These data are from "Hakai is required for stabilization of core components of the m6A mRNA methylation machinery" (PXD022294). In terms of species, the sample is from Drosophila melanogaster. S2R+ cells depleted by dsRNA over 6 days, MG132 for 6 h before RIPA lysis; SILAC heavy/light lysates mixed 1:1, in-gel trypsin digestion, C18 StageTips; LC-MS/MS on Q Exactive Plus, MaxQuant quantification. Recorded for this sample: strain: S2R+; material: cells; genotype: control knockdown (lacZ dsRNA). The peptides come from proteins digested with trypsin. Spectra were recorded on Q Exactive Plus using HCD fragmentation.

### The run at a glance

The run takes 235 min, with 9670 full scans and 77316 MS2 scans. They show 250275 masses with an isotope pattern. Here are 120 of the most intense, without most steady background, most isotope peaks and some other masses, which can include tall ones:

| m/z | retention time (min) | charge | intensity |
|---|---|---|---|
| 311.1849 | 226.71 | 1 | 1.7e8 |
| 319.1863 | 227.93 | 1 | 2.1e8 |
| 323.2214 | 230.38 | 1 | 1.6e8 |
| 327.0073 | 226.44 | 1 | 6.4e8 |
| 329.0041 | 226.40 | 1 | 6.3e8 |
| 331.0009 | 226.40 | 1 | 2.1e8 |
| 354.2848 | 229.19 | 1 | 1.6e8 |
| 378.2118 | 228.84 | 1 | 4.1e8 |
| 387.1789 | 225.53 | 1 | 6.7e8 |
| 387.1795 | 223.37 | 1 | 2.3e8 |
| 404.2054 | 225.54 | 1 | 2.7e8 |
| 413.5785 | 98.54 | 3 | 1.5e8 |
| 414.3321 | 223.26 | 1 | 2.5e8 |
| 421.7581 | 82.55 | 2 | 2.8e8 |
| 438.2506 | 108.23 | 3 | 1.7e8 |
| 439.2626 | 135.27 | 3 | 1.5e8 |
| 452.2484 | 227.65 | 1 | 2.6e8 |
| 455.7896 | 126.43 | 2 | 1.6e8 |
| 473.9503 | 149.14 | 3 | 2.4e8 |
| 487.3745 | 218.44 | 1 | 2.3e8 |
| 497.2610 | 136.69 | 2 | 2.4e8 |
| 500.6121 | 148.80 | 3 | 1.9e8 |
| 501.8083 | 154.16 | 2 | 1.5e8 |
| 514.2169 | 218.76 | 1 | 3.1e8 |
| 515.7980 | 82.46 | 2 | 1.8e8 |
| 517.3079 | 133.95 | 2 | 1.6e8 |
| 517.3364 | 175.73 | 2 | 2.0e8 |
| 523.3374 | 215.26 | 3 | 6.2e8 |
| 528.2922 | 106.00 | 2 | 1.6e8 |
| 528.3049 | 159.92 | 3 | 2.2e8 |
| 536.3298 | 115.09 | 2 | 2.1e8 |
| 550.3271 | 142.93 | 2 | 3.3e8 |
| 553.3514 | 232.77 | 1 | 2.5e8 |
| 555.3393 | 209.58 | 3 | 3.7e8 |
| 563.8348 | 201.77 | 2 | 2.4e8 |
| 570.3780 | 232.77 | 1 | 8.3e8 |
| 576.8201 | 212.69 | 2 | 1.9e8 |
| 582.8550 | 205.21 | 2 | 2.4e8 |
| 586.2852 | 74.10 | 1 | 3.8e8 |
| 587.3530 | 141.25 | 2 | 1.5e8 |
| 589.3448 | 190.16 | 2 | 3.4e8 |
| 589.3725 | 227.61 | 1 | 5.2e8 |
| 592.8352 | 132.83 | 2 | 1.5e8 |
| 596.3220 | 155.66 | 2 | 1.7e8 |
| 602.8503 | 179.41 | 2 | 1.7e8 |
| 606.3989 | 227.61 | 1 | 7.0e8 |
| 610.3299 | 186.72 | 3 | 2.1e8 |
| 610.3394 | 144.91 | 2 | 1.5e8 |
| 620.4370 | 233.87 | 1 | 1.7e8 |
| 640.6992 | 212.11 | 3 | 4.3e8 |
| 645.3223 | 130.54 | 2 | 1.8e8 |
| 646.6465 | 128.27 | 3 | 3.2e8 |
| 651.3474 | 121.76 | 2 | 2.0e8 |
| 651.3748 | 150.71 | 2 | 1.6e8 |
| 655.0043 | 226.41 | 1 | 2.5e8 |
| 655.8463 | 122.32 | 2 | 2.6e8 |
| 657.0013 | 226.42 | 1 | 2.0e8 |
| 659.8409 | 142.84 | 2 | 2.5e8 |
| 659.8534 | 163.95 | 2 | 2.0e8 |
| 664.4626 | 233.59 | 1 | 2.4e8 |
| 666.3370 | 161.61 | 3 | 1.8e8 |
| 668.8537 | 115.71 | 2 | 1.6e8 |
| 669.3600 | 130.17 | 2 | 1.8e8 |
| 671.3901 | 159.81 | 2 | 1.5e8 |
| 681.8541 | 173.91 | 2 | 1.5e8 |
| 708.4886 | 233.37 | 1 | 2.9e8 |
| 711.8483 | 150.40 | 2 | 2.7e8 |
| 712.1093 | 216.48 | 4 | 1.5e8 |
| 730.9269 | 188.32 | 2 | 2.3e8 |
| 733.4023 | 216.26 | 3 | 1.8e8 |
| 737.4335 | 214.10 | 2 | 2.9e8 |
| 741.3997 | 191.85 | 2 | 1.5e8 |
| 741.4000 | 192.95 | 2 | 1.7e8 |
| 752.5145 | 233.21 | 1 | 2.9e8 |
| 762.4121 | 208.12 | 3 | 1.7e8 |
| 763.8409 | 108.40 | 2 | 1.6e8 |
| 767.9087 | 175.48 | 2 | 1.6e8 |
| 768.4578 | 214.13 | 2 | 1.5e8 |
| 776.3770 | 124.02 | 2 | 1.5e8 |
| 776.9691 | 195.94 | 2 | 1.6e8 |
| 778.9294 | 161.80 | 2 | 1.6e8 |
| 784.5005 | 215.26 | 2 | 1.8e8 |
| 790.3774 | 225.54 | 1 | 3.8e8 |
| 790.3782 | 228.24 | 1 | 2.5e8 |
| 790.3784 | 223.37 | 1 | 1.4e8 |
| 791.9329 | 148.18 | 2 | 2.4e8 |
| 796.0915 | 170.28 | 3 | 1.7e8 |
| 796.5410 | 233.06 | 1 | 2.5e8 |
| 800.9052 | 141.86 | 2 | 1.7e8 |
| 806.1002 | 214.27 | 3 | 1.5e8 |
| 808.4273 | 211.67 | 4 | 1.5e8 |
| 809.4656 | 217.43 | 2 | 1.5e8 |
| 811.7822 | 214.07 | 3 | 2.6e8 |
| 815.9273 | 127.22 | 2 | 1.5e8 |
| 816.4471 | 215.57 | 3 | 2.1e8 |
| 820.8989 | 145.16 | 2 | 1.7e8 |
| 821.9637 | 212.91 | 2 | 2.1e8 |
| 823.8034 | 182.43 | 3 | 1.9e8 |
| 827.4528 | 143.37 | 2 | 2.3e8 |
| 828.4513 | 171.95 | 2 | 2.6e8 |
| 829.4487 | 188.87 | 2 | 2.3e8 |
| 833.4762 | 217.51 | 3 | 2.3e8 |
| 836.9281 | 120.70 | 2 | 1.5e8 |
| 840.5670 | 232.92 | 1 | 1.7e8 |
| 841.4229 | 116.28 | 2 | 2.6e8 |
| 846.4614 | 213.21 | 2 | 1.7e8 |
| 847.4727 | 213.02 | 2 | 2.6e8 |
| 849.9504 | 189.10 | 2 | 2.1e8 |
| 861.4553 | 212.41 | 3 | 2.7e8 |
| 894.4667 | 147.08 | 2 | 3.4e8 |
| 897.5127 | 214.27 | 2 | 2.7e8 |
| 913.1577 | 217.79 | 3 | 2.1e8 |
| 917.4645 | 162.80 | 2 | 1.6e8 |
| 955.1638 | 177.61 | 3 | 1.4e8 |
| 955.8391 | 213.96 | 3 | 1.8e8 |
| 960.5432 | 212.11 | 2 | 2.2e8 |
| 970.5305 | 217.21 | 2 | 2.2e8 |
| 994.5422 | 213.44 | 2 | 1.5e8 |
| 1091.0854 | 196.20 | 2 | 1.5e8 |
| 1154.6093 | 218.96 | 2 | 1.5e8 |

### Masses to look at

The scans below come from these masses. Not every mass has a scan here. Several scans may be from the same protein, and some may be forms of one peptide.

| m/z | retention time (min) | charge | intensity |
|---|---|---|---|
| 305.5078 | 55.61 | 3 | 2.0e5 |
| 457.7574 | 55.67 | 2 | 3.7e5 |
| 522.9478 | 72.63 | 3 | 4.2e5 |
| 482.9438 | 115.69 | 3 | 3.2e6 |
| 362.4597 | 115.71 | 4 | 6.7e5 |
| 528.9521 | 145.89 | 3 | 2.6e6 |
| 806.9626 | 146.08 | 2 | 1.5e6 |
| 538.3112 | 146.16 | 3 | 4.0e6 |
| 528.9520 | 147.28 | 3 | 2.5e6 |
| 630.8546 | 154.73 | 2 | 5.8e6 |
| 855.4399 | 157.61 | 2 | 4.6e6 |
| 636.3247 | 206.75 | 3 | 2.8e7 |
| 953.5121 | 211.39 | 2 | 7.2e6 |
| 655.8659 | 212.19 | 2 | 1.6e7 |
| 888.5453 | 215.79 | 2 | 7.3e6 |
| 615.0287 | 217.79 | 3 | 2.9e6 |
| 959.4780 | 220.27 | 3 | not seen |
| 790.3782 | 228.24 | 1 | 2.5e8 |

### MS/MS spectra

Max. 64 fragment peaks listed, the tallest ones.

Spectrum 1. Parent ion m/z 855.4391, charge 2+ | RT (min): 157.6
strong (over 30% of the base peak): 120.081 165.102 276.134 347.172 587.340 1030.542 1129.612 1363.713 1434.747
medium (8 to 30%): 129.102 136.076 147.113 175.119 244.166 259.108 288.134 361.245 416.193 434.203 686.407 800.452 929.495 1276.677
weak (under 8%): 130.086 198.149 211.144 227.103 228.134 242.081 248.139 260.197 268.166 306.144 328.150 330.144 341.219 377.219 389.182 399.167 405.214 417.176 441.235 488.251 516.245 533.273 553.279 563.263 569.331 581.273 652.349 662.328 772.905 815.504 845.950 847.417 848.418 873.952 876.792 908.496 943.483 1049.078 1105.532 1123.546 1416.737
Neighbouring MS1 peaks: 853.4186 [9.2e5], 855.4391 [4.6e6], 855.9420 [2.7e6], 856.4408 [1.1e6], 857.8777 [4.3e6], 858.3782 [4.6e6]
Rank 1: FQASFVTENVPETLK, probability 99%
Fragment annotation: 147.11 y1 | 260.20 y2 | 361.25 y3 | 587.34 y5 | 686.41 y6 | 800.45 y7 | 929.50 y8 | 1030.54 y9 | 1129.61 y10 | 1276.68 y11 | 1363.71 y12 | 1434.75 y13 | 276.13 b2 | 347.17 b3 | 434.20 b4 | 581.27 b5 | 1123.55 b10 | 129.10 y1-H2O | 130.09 y1-NH3 | 569.33 y5-H2O | 1416.74 y13-H2O | 772.91 y14-H2O^2 | 259.11 b2-NH3 | 330.14 b3-NH3 | 416.19 b4-H2O | 417.18 b4-NH3 | 563.26 b5-H2O | 662.33 b6-H2O | 1105.53 b10-H2O | 248.14 a2 | 553.28 a5 | 227.10 int PE | 288.13 int ASF-H2O | 306.14 int ASF | 328.15 int PET | 405.21 int ASFV | 441.24 int PETL | 120.08 Imm-F

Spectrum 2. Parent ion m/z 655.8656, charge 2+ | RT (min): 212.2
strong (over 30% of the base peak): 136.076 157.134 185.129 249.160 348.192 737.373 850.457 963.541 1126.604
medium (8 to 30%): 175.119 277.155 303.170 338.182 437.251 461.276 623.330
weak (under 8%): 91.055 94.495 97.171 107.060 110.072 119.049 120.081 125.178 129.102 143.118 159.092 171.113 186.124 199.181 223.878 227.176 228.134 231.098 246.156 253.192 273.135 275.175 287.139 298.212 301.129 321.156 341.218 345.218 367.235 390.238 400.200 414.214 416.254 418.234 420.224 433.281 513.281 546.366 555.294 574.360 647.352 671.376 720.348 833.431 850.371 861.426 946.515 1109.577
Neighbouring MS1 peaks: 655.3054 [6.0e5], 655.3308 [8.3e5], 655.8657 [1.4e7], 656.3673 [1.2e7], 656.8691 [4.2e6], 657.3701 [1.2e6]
Rank 1: ALYLLNWVYR, probability 99%
Fragment annotation: 175.12 y1 | 338.18 y2 | 437.25 y3 | 623.33 y4 | 737.37 y5 | 850.46 y6 | 963.54 y7 | 1126.60 y8 | 185.13 b2 | 348.19 b3 | 461.28 b4 | 574.36 b5 | 321.16 y2-NH3 | 420.22 y3-NH3 | 720.35 y5-NH3 | 833.43 y6-NH3 | 946.52 y7-NH3 | 1109.58 y8-NH3 | 555.29 y8-NH3^2 | 671.38 b6-NH3 | 157.13 a2 | 433.28 a4 | 546.37 a5 | 647.35 prec-NH3^2 | 199.18 int LL-CO | 227.18 int LL | 228.13 int LN | 249.16 int LY-CO | 273.14 int NW-CO | 277.16 int LY | 301.13 int NW | 341.22 int LLN | 390.24 int LYL | 400.20 int NWV | 414.21 int LNW | 513.28 int LNWV | 136.08 Imm-Y | 159.09 Imm-W

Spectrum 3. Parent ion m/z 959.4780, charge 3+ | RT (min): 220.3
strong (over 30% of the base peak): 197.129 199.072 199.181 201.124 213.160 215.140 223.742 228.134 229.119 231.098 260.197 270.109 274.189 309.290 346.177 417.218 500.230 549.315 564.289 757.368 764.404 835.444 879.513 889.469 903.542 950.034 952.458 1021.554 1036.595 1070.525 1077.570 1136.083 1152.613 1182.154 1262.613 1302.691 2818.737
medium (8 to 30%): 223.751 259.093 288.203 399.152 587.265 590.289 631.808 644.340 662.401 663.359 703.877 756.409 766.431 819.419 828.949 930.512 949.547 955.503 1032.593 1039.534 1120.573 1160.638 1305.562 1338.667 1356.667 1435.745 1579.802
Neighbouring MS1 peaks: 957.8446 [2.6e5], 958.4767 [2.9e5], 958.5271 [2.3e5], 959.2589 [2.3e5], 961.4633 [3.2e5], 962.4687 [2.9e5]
Rank 1: TEASIGNSTESLALFFEELATVFNQR as its M+2 isotope, probability 90%
Fragment annotation: 417.22 y3 | 564.29 y4 | 663.36 y5 | 764.40 y6 | 835.44 y7 | 1077.57 y9 | 231.10 b2 | 930.51 y8-H2O | 1356.67 b14-H2O

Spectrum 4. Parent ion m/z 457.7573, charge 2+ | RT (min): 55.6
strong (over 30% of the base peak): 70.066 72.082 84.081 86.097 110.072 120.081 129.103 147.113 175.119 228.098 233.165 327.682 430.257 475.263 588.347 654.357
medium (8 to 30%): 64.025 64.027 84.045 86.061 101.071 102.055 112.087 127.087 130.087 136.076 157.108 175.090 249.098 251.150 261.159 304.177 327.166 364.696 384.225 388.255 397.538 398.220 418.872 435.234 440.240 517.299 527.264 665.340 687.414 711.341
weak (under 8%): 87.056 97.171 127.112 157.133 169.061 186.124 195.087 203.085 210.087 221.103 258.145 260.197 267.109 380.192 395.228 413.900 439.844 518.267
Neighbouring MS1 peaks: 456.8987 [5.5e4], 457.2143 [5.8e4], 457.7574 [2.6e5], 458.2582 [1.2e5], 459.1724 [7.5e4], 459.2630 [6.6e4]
Rank 1: FLHELQK, probability 99%
Fragment annotation: 147.11 y1 | 388.26 y3 | 517.30 y4 | 654.36 y5 | 327.68 y5^2 | 384.23 y6^2 | 261.16 b2 | 398.22 b3 | 527.26 b4 | 129.10 y1-H2O | 130.09 y1-NH3 | 258.15 y2-NH3 | 233.17 a2 | 249.10 int HE-H2O | 251.15 int LH | 267.11 int HE | 380.19 int LHE | 84.05 Imm-E-H2O | 84.08 Imm-K-NH3 | 86.10 Imm-L/I | 101.07 Imm-Q | 102.06 Imm-E | 110.07 Imm-H | 120.08 Imm-F

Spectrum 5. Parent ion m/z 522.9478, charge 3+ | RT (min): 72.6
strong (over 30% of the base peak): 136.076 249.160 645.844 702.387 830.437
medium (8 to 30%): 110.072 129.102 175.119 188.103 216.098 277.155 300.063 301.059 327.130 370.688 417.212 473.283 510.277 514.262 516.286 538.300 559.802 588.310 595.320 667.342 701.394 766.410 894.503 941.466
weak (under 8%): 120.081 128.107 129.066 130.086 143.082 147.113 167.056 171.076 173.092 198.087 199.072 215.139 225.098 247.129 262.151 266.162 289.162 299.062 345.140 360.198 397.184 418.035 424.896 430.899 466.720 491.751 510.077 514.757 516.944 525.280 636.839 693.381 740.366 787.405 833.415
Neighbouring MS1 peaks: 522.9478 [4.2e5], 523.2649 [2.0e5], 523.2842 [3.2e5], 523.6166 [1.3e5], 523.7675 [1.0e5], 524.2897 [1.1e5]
Rank 1: YLTASHKVEIYSR, probability 99%
Fragment annotation: 175.12 y1 | 262.15 y2 | 538.30 y4 | 667.34 y5 | 766.41 y6 | 894.50 y7 | 516.29 y8^2 | 559.80 y9^2 | 595.32 y10^2 | 645.84 y11^2 | 430.90 y11^3 | 702.39 y12^2 | 277.16 b2 | 636.84 y11-H2O^2 | 693.38 y12-H2O^2 | 249.16 a2 | 516.94 prec-H2O^3 | 173.09 int TA | 215.14 int LT | 225.10 int SH | 266.16 int HK | 397.18 int TASH | 110.07 Imm-H | 136.08 Imm-Y
Further peaks fit a co-eluting peptide: NTELDLANR, 2+, precursor 523.27. Ions: 216.10 b2 | 289.16 y2 | 345.14 b3 | 360.20 y3 | 473.28 y4 | 588.31 y5 | 701.39 y6 | 830.44 y7

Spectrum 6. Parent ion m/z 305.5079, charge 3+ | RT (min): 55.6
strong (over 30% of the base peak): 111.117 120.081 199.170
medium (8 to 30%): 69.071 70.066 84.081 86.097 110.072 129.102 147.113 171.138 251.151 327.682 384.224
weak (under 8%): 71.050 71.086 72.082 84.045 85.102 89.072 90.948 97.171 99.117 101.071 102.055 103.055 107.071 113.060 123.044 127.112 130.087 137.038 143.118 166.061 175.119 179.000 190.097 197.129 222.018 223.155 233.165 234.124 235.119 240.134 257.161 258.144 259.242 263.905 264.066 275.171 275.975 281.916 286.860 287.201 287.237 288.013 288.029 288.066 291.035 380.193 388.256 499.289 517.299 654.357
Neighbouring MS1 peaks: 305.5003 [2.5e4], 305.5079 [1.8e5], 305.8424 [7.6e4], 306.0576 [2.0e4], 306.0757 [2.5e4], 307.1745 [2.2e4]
Same neutral mass as scan 4, in a different charge state and at about the same time. Shared peaks include scan 4's y1, y3, y4, y5, y5^2 and y6^2.
Rank 1: FLHELQK, probability 99%
Fragment annotation: 147.11 y1 | 275.17 y2 | 388.26 y3 | 517.30 y4 | 654.36 y5 | 327.68 y5^2 | 384.22 y6^2 | 129.10 y1-H2O | 130.09 y1-NH3 | 257.16 y2-H2O | 258.14 y2-NH3 | 499.29 y4-H2O | 233.17 a2 | 380.19 int LHE | 84.05 Imm-E-H2O | 84.08 Imm-K-NH3 | 86.10 Imm-L/I | 101.07 Imm-Q | 102.06 Imm-E | 110.07 Imm-H | 120.08 Imm-F

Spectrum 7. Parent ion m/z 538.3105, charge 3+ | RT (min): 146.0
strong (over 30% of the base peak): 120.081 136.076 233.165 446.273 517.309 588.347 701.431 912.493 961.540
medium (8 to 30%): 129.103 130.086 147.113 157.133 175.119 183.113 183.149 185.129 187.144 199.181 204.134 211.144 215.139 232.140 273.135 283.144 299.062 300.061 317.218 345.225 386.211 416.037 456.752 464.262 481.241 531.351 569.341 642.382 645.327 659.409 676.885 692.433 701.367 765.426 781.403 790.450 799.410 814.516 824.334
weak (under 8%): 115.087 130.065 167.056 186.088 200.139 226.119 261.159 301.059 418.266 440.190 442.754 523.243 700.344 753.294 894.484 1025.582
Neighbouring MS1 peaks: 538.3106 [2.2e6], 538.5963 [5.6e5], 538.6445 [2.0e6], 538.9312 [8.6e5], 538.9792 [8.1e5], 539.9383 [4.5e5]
Rank 1: FLSQHSVILAATLGR, probability 99%
Fragment annotation: 175.12 y1 | 232.14 y2 | 345.23 y3 | 446.27 y4 | 517.31 y5 | 588.35 y6 | 701.43 y7 | 814.52 y8 | 569.34 y11^2 | 676.89 y13^2 | 261.16 b2 | 700.34 b6 | 799.41 b7 | 912.49 b8 | 456.75 b8^2 | 1025.58 b9 | 781.40 b7-H2O | 894.48 b8-H2O | 233.17 a2 | 157.13 int LA-CO | 185.13 int LA | 187.14 int TL-CO | 215.14 int TL | 440.19 int SQHS | 120.08 Imm-F

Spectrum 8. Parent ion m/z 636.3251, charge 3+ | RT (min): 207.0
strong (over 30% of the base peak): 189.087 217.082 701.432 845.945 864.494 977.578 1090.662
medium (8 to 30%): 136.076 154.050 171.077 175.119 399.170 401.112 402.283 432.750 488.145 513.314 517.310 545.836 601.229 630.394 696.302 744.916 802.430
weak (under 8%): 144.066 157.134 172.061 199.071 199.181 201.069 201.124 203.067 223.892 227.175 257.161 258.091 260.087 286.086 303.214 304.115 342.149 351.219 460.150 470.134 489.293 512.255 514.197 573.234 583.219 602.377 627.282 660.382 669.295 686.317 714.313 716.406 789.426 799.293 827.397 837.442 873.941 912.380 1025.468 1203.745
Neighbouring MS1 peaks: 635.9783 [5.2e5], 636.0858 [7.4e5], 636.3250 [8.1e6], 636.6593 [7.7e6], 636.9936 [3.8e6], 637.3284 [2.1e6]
Rank 1: unknown

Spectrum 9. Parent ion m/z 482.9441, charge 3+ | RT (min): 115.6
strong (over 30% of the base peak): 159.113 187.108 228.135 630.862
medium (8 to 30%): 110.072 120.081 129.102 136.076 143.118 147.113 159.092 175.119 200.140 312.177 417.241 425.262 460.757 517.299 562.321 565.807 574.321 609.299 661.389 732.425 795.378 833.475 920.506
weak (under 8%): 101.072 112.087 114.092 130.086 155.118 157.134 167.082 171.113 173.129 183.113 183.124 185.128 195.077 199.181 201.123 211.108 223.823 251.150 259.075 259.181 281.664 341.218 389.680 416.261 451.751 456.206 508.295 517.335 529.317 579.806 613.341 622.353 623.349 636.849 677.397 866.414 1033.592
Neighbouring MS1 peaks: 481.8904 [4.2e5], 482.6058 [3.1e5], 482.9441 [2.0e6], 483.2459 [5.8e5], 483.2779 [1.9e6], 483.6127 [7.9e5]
Rank 1: SVLNLSTAVHLHR, probability 99%
Fragment annotation: 175.12 y1 | 312.18 y2 | 425.26 y3 | 562.32 y4 | 281.66 y4^2 | 661.39 y5 | 732.43 y6 | 833.48 y7 | 417.24 y7^2 | 920.51 y8 | 460.76 y8^2 | 1033.59 y9 | 517.30 y9^2 | 574.32 y10^2 | 630.86 y11^2 | 187.11 b2 | 451.75 y8-H2O^2 | 508.30 y9-H2O^2 | 565.81 y10-NH3^2 | 622.35 y11-NH3^2 | 159.11 a2 | 143.12 int AV-CO | 171.11 int AV | 173.13 int LS-CO | 183.11 int LS-H2O | 200.14 int LN-CO | 201.12 int LS | 228.14 int LN | 251.15 int HL | 341.22 int LNL | 110.07 Imm-H | 112.09 Imm-R-NH3

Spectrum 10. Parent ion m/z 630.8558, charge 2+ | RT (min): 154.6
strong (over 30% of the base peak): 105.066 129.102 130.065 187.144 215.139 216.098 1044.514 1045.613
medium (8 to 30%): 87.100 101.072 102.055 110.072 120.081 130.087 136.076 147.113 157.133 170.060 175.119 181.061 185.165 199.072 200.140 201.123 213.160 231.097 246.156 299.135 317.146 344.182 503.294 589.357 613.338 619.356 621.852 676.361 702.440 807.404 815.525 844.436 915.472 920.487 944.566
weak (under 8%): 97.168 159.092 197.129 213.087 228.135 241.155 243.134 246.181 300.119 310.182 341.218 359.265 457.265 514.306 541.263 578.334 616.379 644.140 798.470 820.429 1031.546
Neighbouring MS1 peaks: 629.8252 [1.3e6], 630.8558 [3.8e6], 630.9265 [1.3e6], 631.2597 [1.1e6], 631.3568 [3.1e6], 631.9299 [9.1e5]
Rank 1: SQTELLTELVK, probability 99%
Fragment annotation: 147.11 y1 | 246.18 y2 | 359.27 y3 | 589.36 y5 | 702.44 y6 | 815.53 y7 | 944.57 y8 | 1045.61 y9 | 216.10 b2 | 317.15 b3 | 129.10 y1-H2O | 130.09 y1-NH3 | 514.31 y9-H2O^2 | 578.33 y10-H2O^2 | 199.07 b2-NH3 | 299.14 b3-H2O | 300.12 b3-NH3 | 541.26 b5-H2O | 621.85 prec-H2O^2 | 344.18 int TEL | 457.27 int TELL | 101.07 Imm-Q | 102.06 Imm-E

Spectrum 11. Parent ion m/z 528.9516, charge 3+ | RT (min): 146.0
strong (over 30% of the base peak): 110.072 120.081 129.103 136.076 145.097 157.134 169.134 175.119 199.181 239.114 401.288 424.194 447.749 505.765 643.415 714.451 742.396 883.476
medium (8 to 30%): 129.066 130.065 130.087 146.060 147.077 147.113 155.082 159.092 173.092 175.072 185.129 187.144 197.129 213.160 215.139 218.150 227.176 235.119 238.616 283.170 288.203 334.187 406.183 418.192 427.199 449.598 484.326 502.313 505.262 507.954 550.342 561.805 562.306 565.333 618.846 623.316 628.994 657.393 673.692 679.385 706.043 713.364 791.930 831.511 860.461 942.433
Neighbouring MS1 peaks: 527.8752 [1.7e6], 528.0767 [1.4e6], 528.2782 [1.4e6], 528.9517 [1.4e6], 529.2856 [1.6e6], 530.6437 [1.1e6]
Rank 1: SSPHLTTM(ox)ALELLR, probability 99%
Fragment annotation: 175.12 y1 | 288.20 y2 | 401.29 y3 | 643.42 y5 | 714.45 y6 | 175.07 b2 | 623.32 b6 | 942.43 b9 | 427.20 b8-H2O^2 | 147.08 a2 | 110.07 Imm-H

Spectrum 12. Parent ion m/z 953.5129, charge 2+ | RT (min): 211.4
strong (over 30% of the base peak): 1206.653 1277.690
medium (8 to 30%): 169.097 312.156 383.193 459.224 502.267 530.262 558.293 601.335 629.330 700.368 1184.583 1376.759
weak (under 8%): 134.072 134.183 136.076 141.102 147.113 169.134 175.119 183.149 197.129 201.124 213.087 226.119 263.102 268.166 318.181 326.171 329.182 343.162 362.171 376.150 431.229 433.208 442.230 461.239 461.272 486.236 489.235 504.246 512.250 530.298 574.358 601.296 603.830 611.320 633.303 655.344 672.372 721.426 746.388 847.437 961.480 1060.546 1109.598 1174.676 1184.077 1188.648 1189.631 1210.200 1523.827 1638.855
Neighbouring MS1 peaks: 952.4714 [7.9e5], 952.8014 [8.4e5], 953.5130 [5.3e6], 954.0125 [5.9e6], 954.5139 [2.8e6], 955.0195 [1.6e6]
Rank 1: APVDFVAPPYQFLTNVK, probability 99%
Fragment annotation: 147.11 y1 | 461.27 y4 | 574.36 y5 | 721.43 y6 | 1109.60 y9 | 1206.65 y10 | 603.83 y10^2 | 1277.69 y11 | 1376.76 y12 | 1523.83 y13 | 1638.86 y14 | 169.10 b2 | 268.17 b3 | 383.19 b4 | 530.26 b5 | 629.33 b6 | 700.37 b7 | 1188.65 y10-H2O | 1189.63 y10-NH3 | 512.25 b5-H2O | 611.32 b6-H2O | 141.10 a2 | 502.27 a5 | 601.34 a6 | 672.37 a7 | 169.13 int PV-CO | 197.13 int PV | 263.10 int DF | 312.16 int PVD | 318.18 int FVA | 329.18 int LTN | 362.17 int VDF | 433.21 int DFVA | 459.22 int PVDF | 461.24 int VDFV | 486.24 int PPYQ | 558.29 int PVDFV | 633.30 int PPYQF | 746.39 int PPYQFL | 136.08 Imm-Y

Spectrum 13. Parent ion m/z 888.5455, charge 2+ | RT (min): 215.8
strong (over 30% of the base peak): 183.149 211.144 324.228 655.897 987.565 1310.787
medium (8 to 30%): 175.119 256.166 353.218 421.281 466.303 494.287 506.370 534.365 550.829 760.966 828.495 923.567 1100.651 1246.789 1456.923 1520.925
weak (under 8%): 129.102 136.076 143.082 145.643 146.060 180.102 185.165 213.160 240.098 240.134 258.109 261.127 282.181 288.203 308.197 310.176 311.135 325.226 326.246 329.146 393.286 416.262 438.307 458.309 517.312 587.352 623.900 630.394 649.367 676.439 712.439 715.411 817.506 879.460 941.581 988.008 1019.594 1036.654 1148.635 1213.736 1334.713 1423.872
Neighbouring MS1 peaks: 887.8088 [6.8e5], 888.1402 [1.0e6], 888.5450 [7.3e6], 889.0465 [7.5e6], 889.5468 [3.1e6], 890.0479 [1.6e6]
Rank 1: AAIPLPLLPLM(ox)LTQLR, probability 99%
Fragment annotation: 175.12 y1 | 288.20 y2 | 416.26 y3 | 517.31 y4 | 630.39 y5 | 987.57 y8 | 494.29 y8^2 | 1100.65 y9 | 550.83 y9^2 | 1213.74 y10 | 1310.79 y11 | 655.90 y11^2 | 1423.87 y12 | 712.44 y12^2 | 1520.93 y13 | 760.97 y13^2 | 817.51 y14^2 | 143.08 b2 | 256.17 b3 | 353.22 b4 | 466.30 b5 | 676.44 b7 | 923.57 y8-CH4SO | 1036.65 y9-CH4SO | 1246.79 y11-CH4SO | 623.90 y11-CH4SO^2 | 1456.92 y13-CH4SO | 325.23 a4 | 438.31 a5 | 183.15 int IP-CO | 211.14 int IP | 261.13 int LM(ox) | 282.18 int AIP | 308.20 int PLP | 324.23 int IPL | 421.28 int IPLP | 534.37 int PLPLL

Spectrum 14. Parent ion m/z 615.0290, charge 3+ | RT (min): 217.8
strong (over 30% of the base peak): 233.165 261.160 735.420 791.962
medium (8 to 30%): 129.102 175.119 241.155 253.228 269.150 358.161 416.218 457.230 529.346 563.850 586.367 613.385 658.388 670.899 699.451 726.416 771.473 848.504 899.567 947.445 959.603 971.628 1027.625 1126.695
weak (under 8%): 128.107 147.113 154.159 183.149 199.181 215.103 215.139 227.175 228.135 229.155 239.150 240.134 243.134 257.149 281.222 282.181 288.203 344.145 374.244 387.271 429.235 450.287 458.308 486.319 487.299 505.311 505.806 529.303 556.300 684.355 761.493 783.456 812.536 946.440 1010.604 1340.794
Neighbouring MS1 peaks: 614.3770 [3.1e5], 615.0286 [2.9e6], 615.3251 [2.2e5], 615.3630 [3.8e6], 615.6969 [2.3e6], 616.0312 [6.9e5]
Rank 1: FLLEDVVQKLEAAVLR, probability 99%
Fragment annotation: 175.12 y1 | 288.20 y2 | 387.27 y3 | 458.31 y4 | 529.35 y5 | 658.39 y6 | 771.47 y7 | 899.57 y8 | 450.29 y8^2 | 1027.63 y9 | 1126.70 y10 | 563.85 y10^2 | 613.39 y11^2 | 1340.79 y12 | 670.90 y12^2 | 735.42 y13^2 | 791.96 y14^2 | 848.50 y15^2 | 261.16 b2 | 374.24 b3 | 1010.60 y9-NH3 | 505.31 y9-H2O^2 | 505.81 y9-NH3^2 | 726.42 y13-H2O^2 | 783.46 y14-NH3^2 | 233.17 a2 | 199.18 int LL-CO | 215.10 int DV | 215.14 int LE-CO | 227.18 int LL | 228.14 int VQ | 243.13 int LE | 344.15 int EDV | 358.16 int LED | 457.23 int LEDV

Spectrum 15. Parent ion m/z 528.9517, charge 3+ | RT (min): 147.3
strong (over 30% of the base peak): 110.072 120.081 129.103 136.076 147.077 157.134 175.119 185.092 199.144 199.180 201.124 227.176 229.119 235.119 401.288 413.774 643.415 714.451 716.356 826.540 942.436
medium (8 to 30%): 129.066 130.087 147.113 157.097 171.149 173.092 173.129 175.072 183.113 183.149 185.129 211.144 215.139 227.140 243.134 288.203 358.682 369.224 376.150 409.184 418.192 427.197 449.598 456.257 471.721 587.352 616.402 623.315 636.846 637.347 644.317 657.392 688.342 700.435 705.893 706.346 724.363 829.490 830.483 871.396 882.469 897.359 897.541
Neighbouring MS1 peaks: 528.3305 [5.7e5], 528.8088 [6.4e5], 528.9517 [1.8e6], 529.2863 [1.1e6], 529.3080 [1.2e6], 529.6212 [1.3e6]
Same precursor as scan 11. The peaks in common include scan 11's b2, b6, b9, y1, y2, y3, y5 and y6.
Rank 1: SSPHLTTM(ox)ALELLR, probability 99%
Fragment annotation: 175.12 y1 | 288.20 y2 | 401.29 y3 | 643.42 y5 | 714.45 y6 | 705.89 y12^2 | 175.07 b2 | 409.18 b4 | 623.32 b6 | 724.36 b7 | 871.40 b8 | 942.44 b9 | 471.72 b9^2 | 706.35 b7-H2O | 427.20 b8-H2O^2 | 147.08 a2 | 110.07 Imm-H

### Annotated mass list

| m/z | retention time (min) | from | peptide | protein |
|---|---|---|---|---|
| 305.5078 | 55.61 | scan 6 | FLHELQK | Fancd2 |
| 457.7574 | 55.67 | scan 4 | FLHELQK | Fancd2 |
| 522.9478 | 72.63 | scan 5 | YLTASHKVEIYSR | Fancd2 |
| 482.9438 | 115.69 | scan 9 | SVLNLSTAVHLHR | Fancd2 |
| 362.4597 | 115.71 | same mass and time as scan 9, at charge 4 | SVLNLSTAVHLHR | Fancd2 |
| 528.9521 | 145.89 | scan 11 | SSPHLTTM(ox)ALELLR | Fancd2 |
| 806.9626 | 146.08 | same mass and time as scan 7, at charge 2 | FLSQHSVILAATLGR | Fancd2 |
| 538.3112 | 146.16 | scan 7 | FLSQHSVILAATLGR | Fancd2 |
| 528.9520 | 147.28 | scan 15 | SSPHLTTM(ox)ALELLR | Fancd2 |
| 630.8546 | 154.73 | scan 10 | SQTELLTELVK | Fancd2 |
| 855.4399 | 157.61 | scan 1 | FQASFVTENVPETLK | Fancd2 |
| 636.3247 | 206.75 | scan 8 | unknown | - |
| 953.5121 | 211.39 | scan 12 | APVDFVAPPYQFLTNVK | Fancd2 |
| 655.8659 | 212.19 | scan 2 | ALYLLNWVYR | KdelR |
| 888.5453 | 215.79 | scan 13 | AAIPLPLLPLM(ox)LTQLR | Fancd2 |
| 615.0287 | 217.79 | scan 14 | FLLEDVVQKLEAAVLR | Fancd2 |
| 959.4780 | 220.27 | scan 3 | TEASIGNSTESLALFFEELATVFNQR as its M+2 isotope | Fancd2 |
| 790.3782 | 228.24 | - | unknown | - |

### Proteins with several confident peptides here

- Scans 1, 3, 4, 5, 6, 7, 9, 10, 11, 12, 13, 14 and 15: 11 peptides of Fanconi anemia group D2 protein homolog (Fancd2, Q8MYL1). These scans cover residues 57-71, 212-240, 517-530, 657-682, 707-721, 877-893, 993-1008, 1141-1153, 1223-1233 and 1346-1352 of its 1478 residues.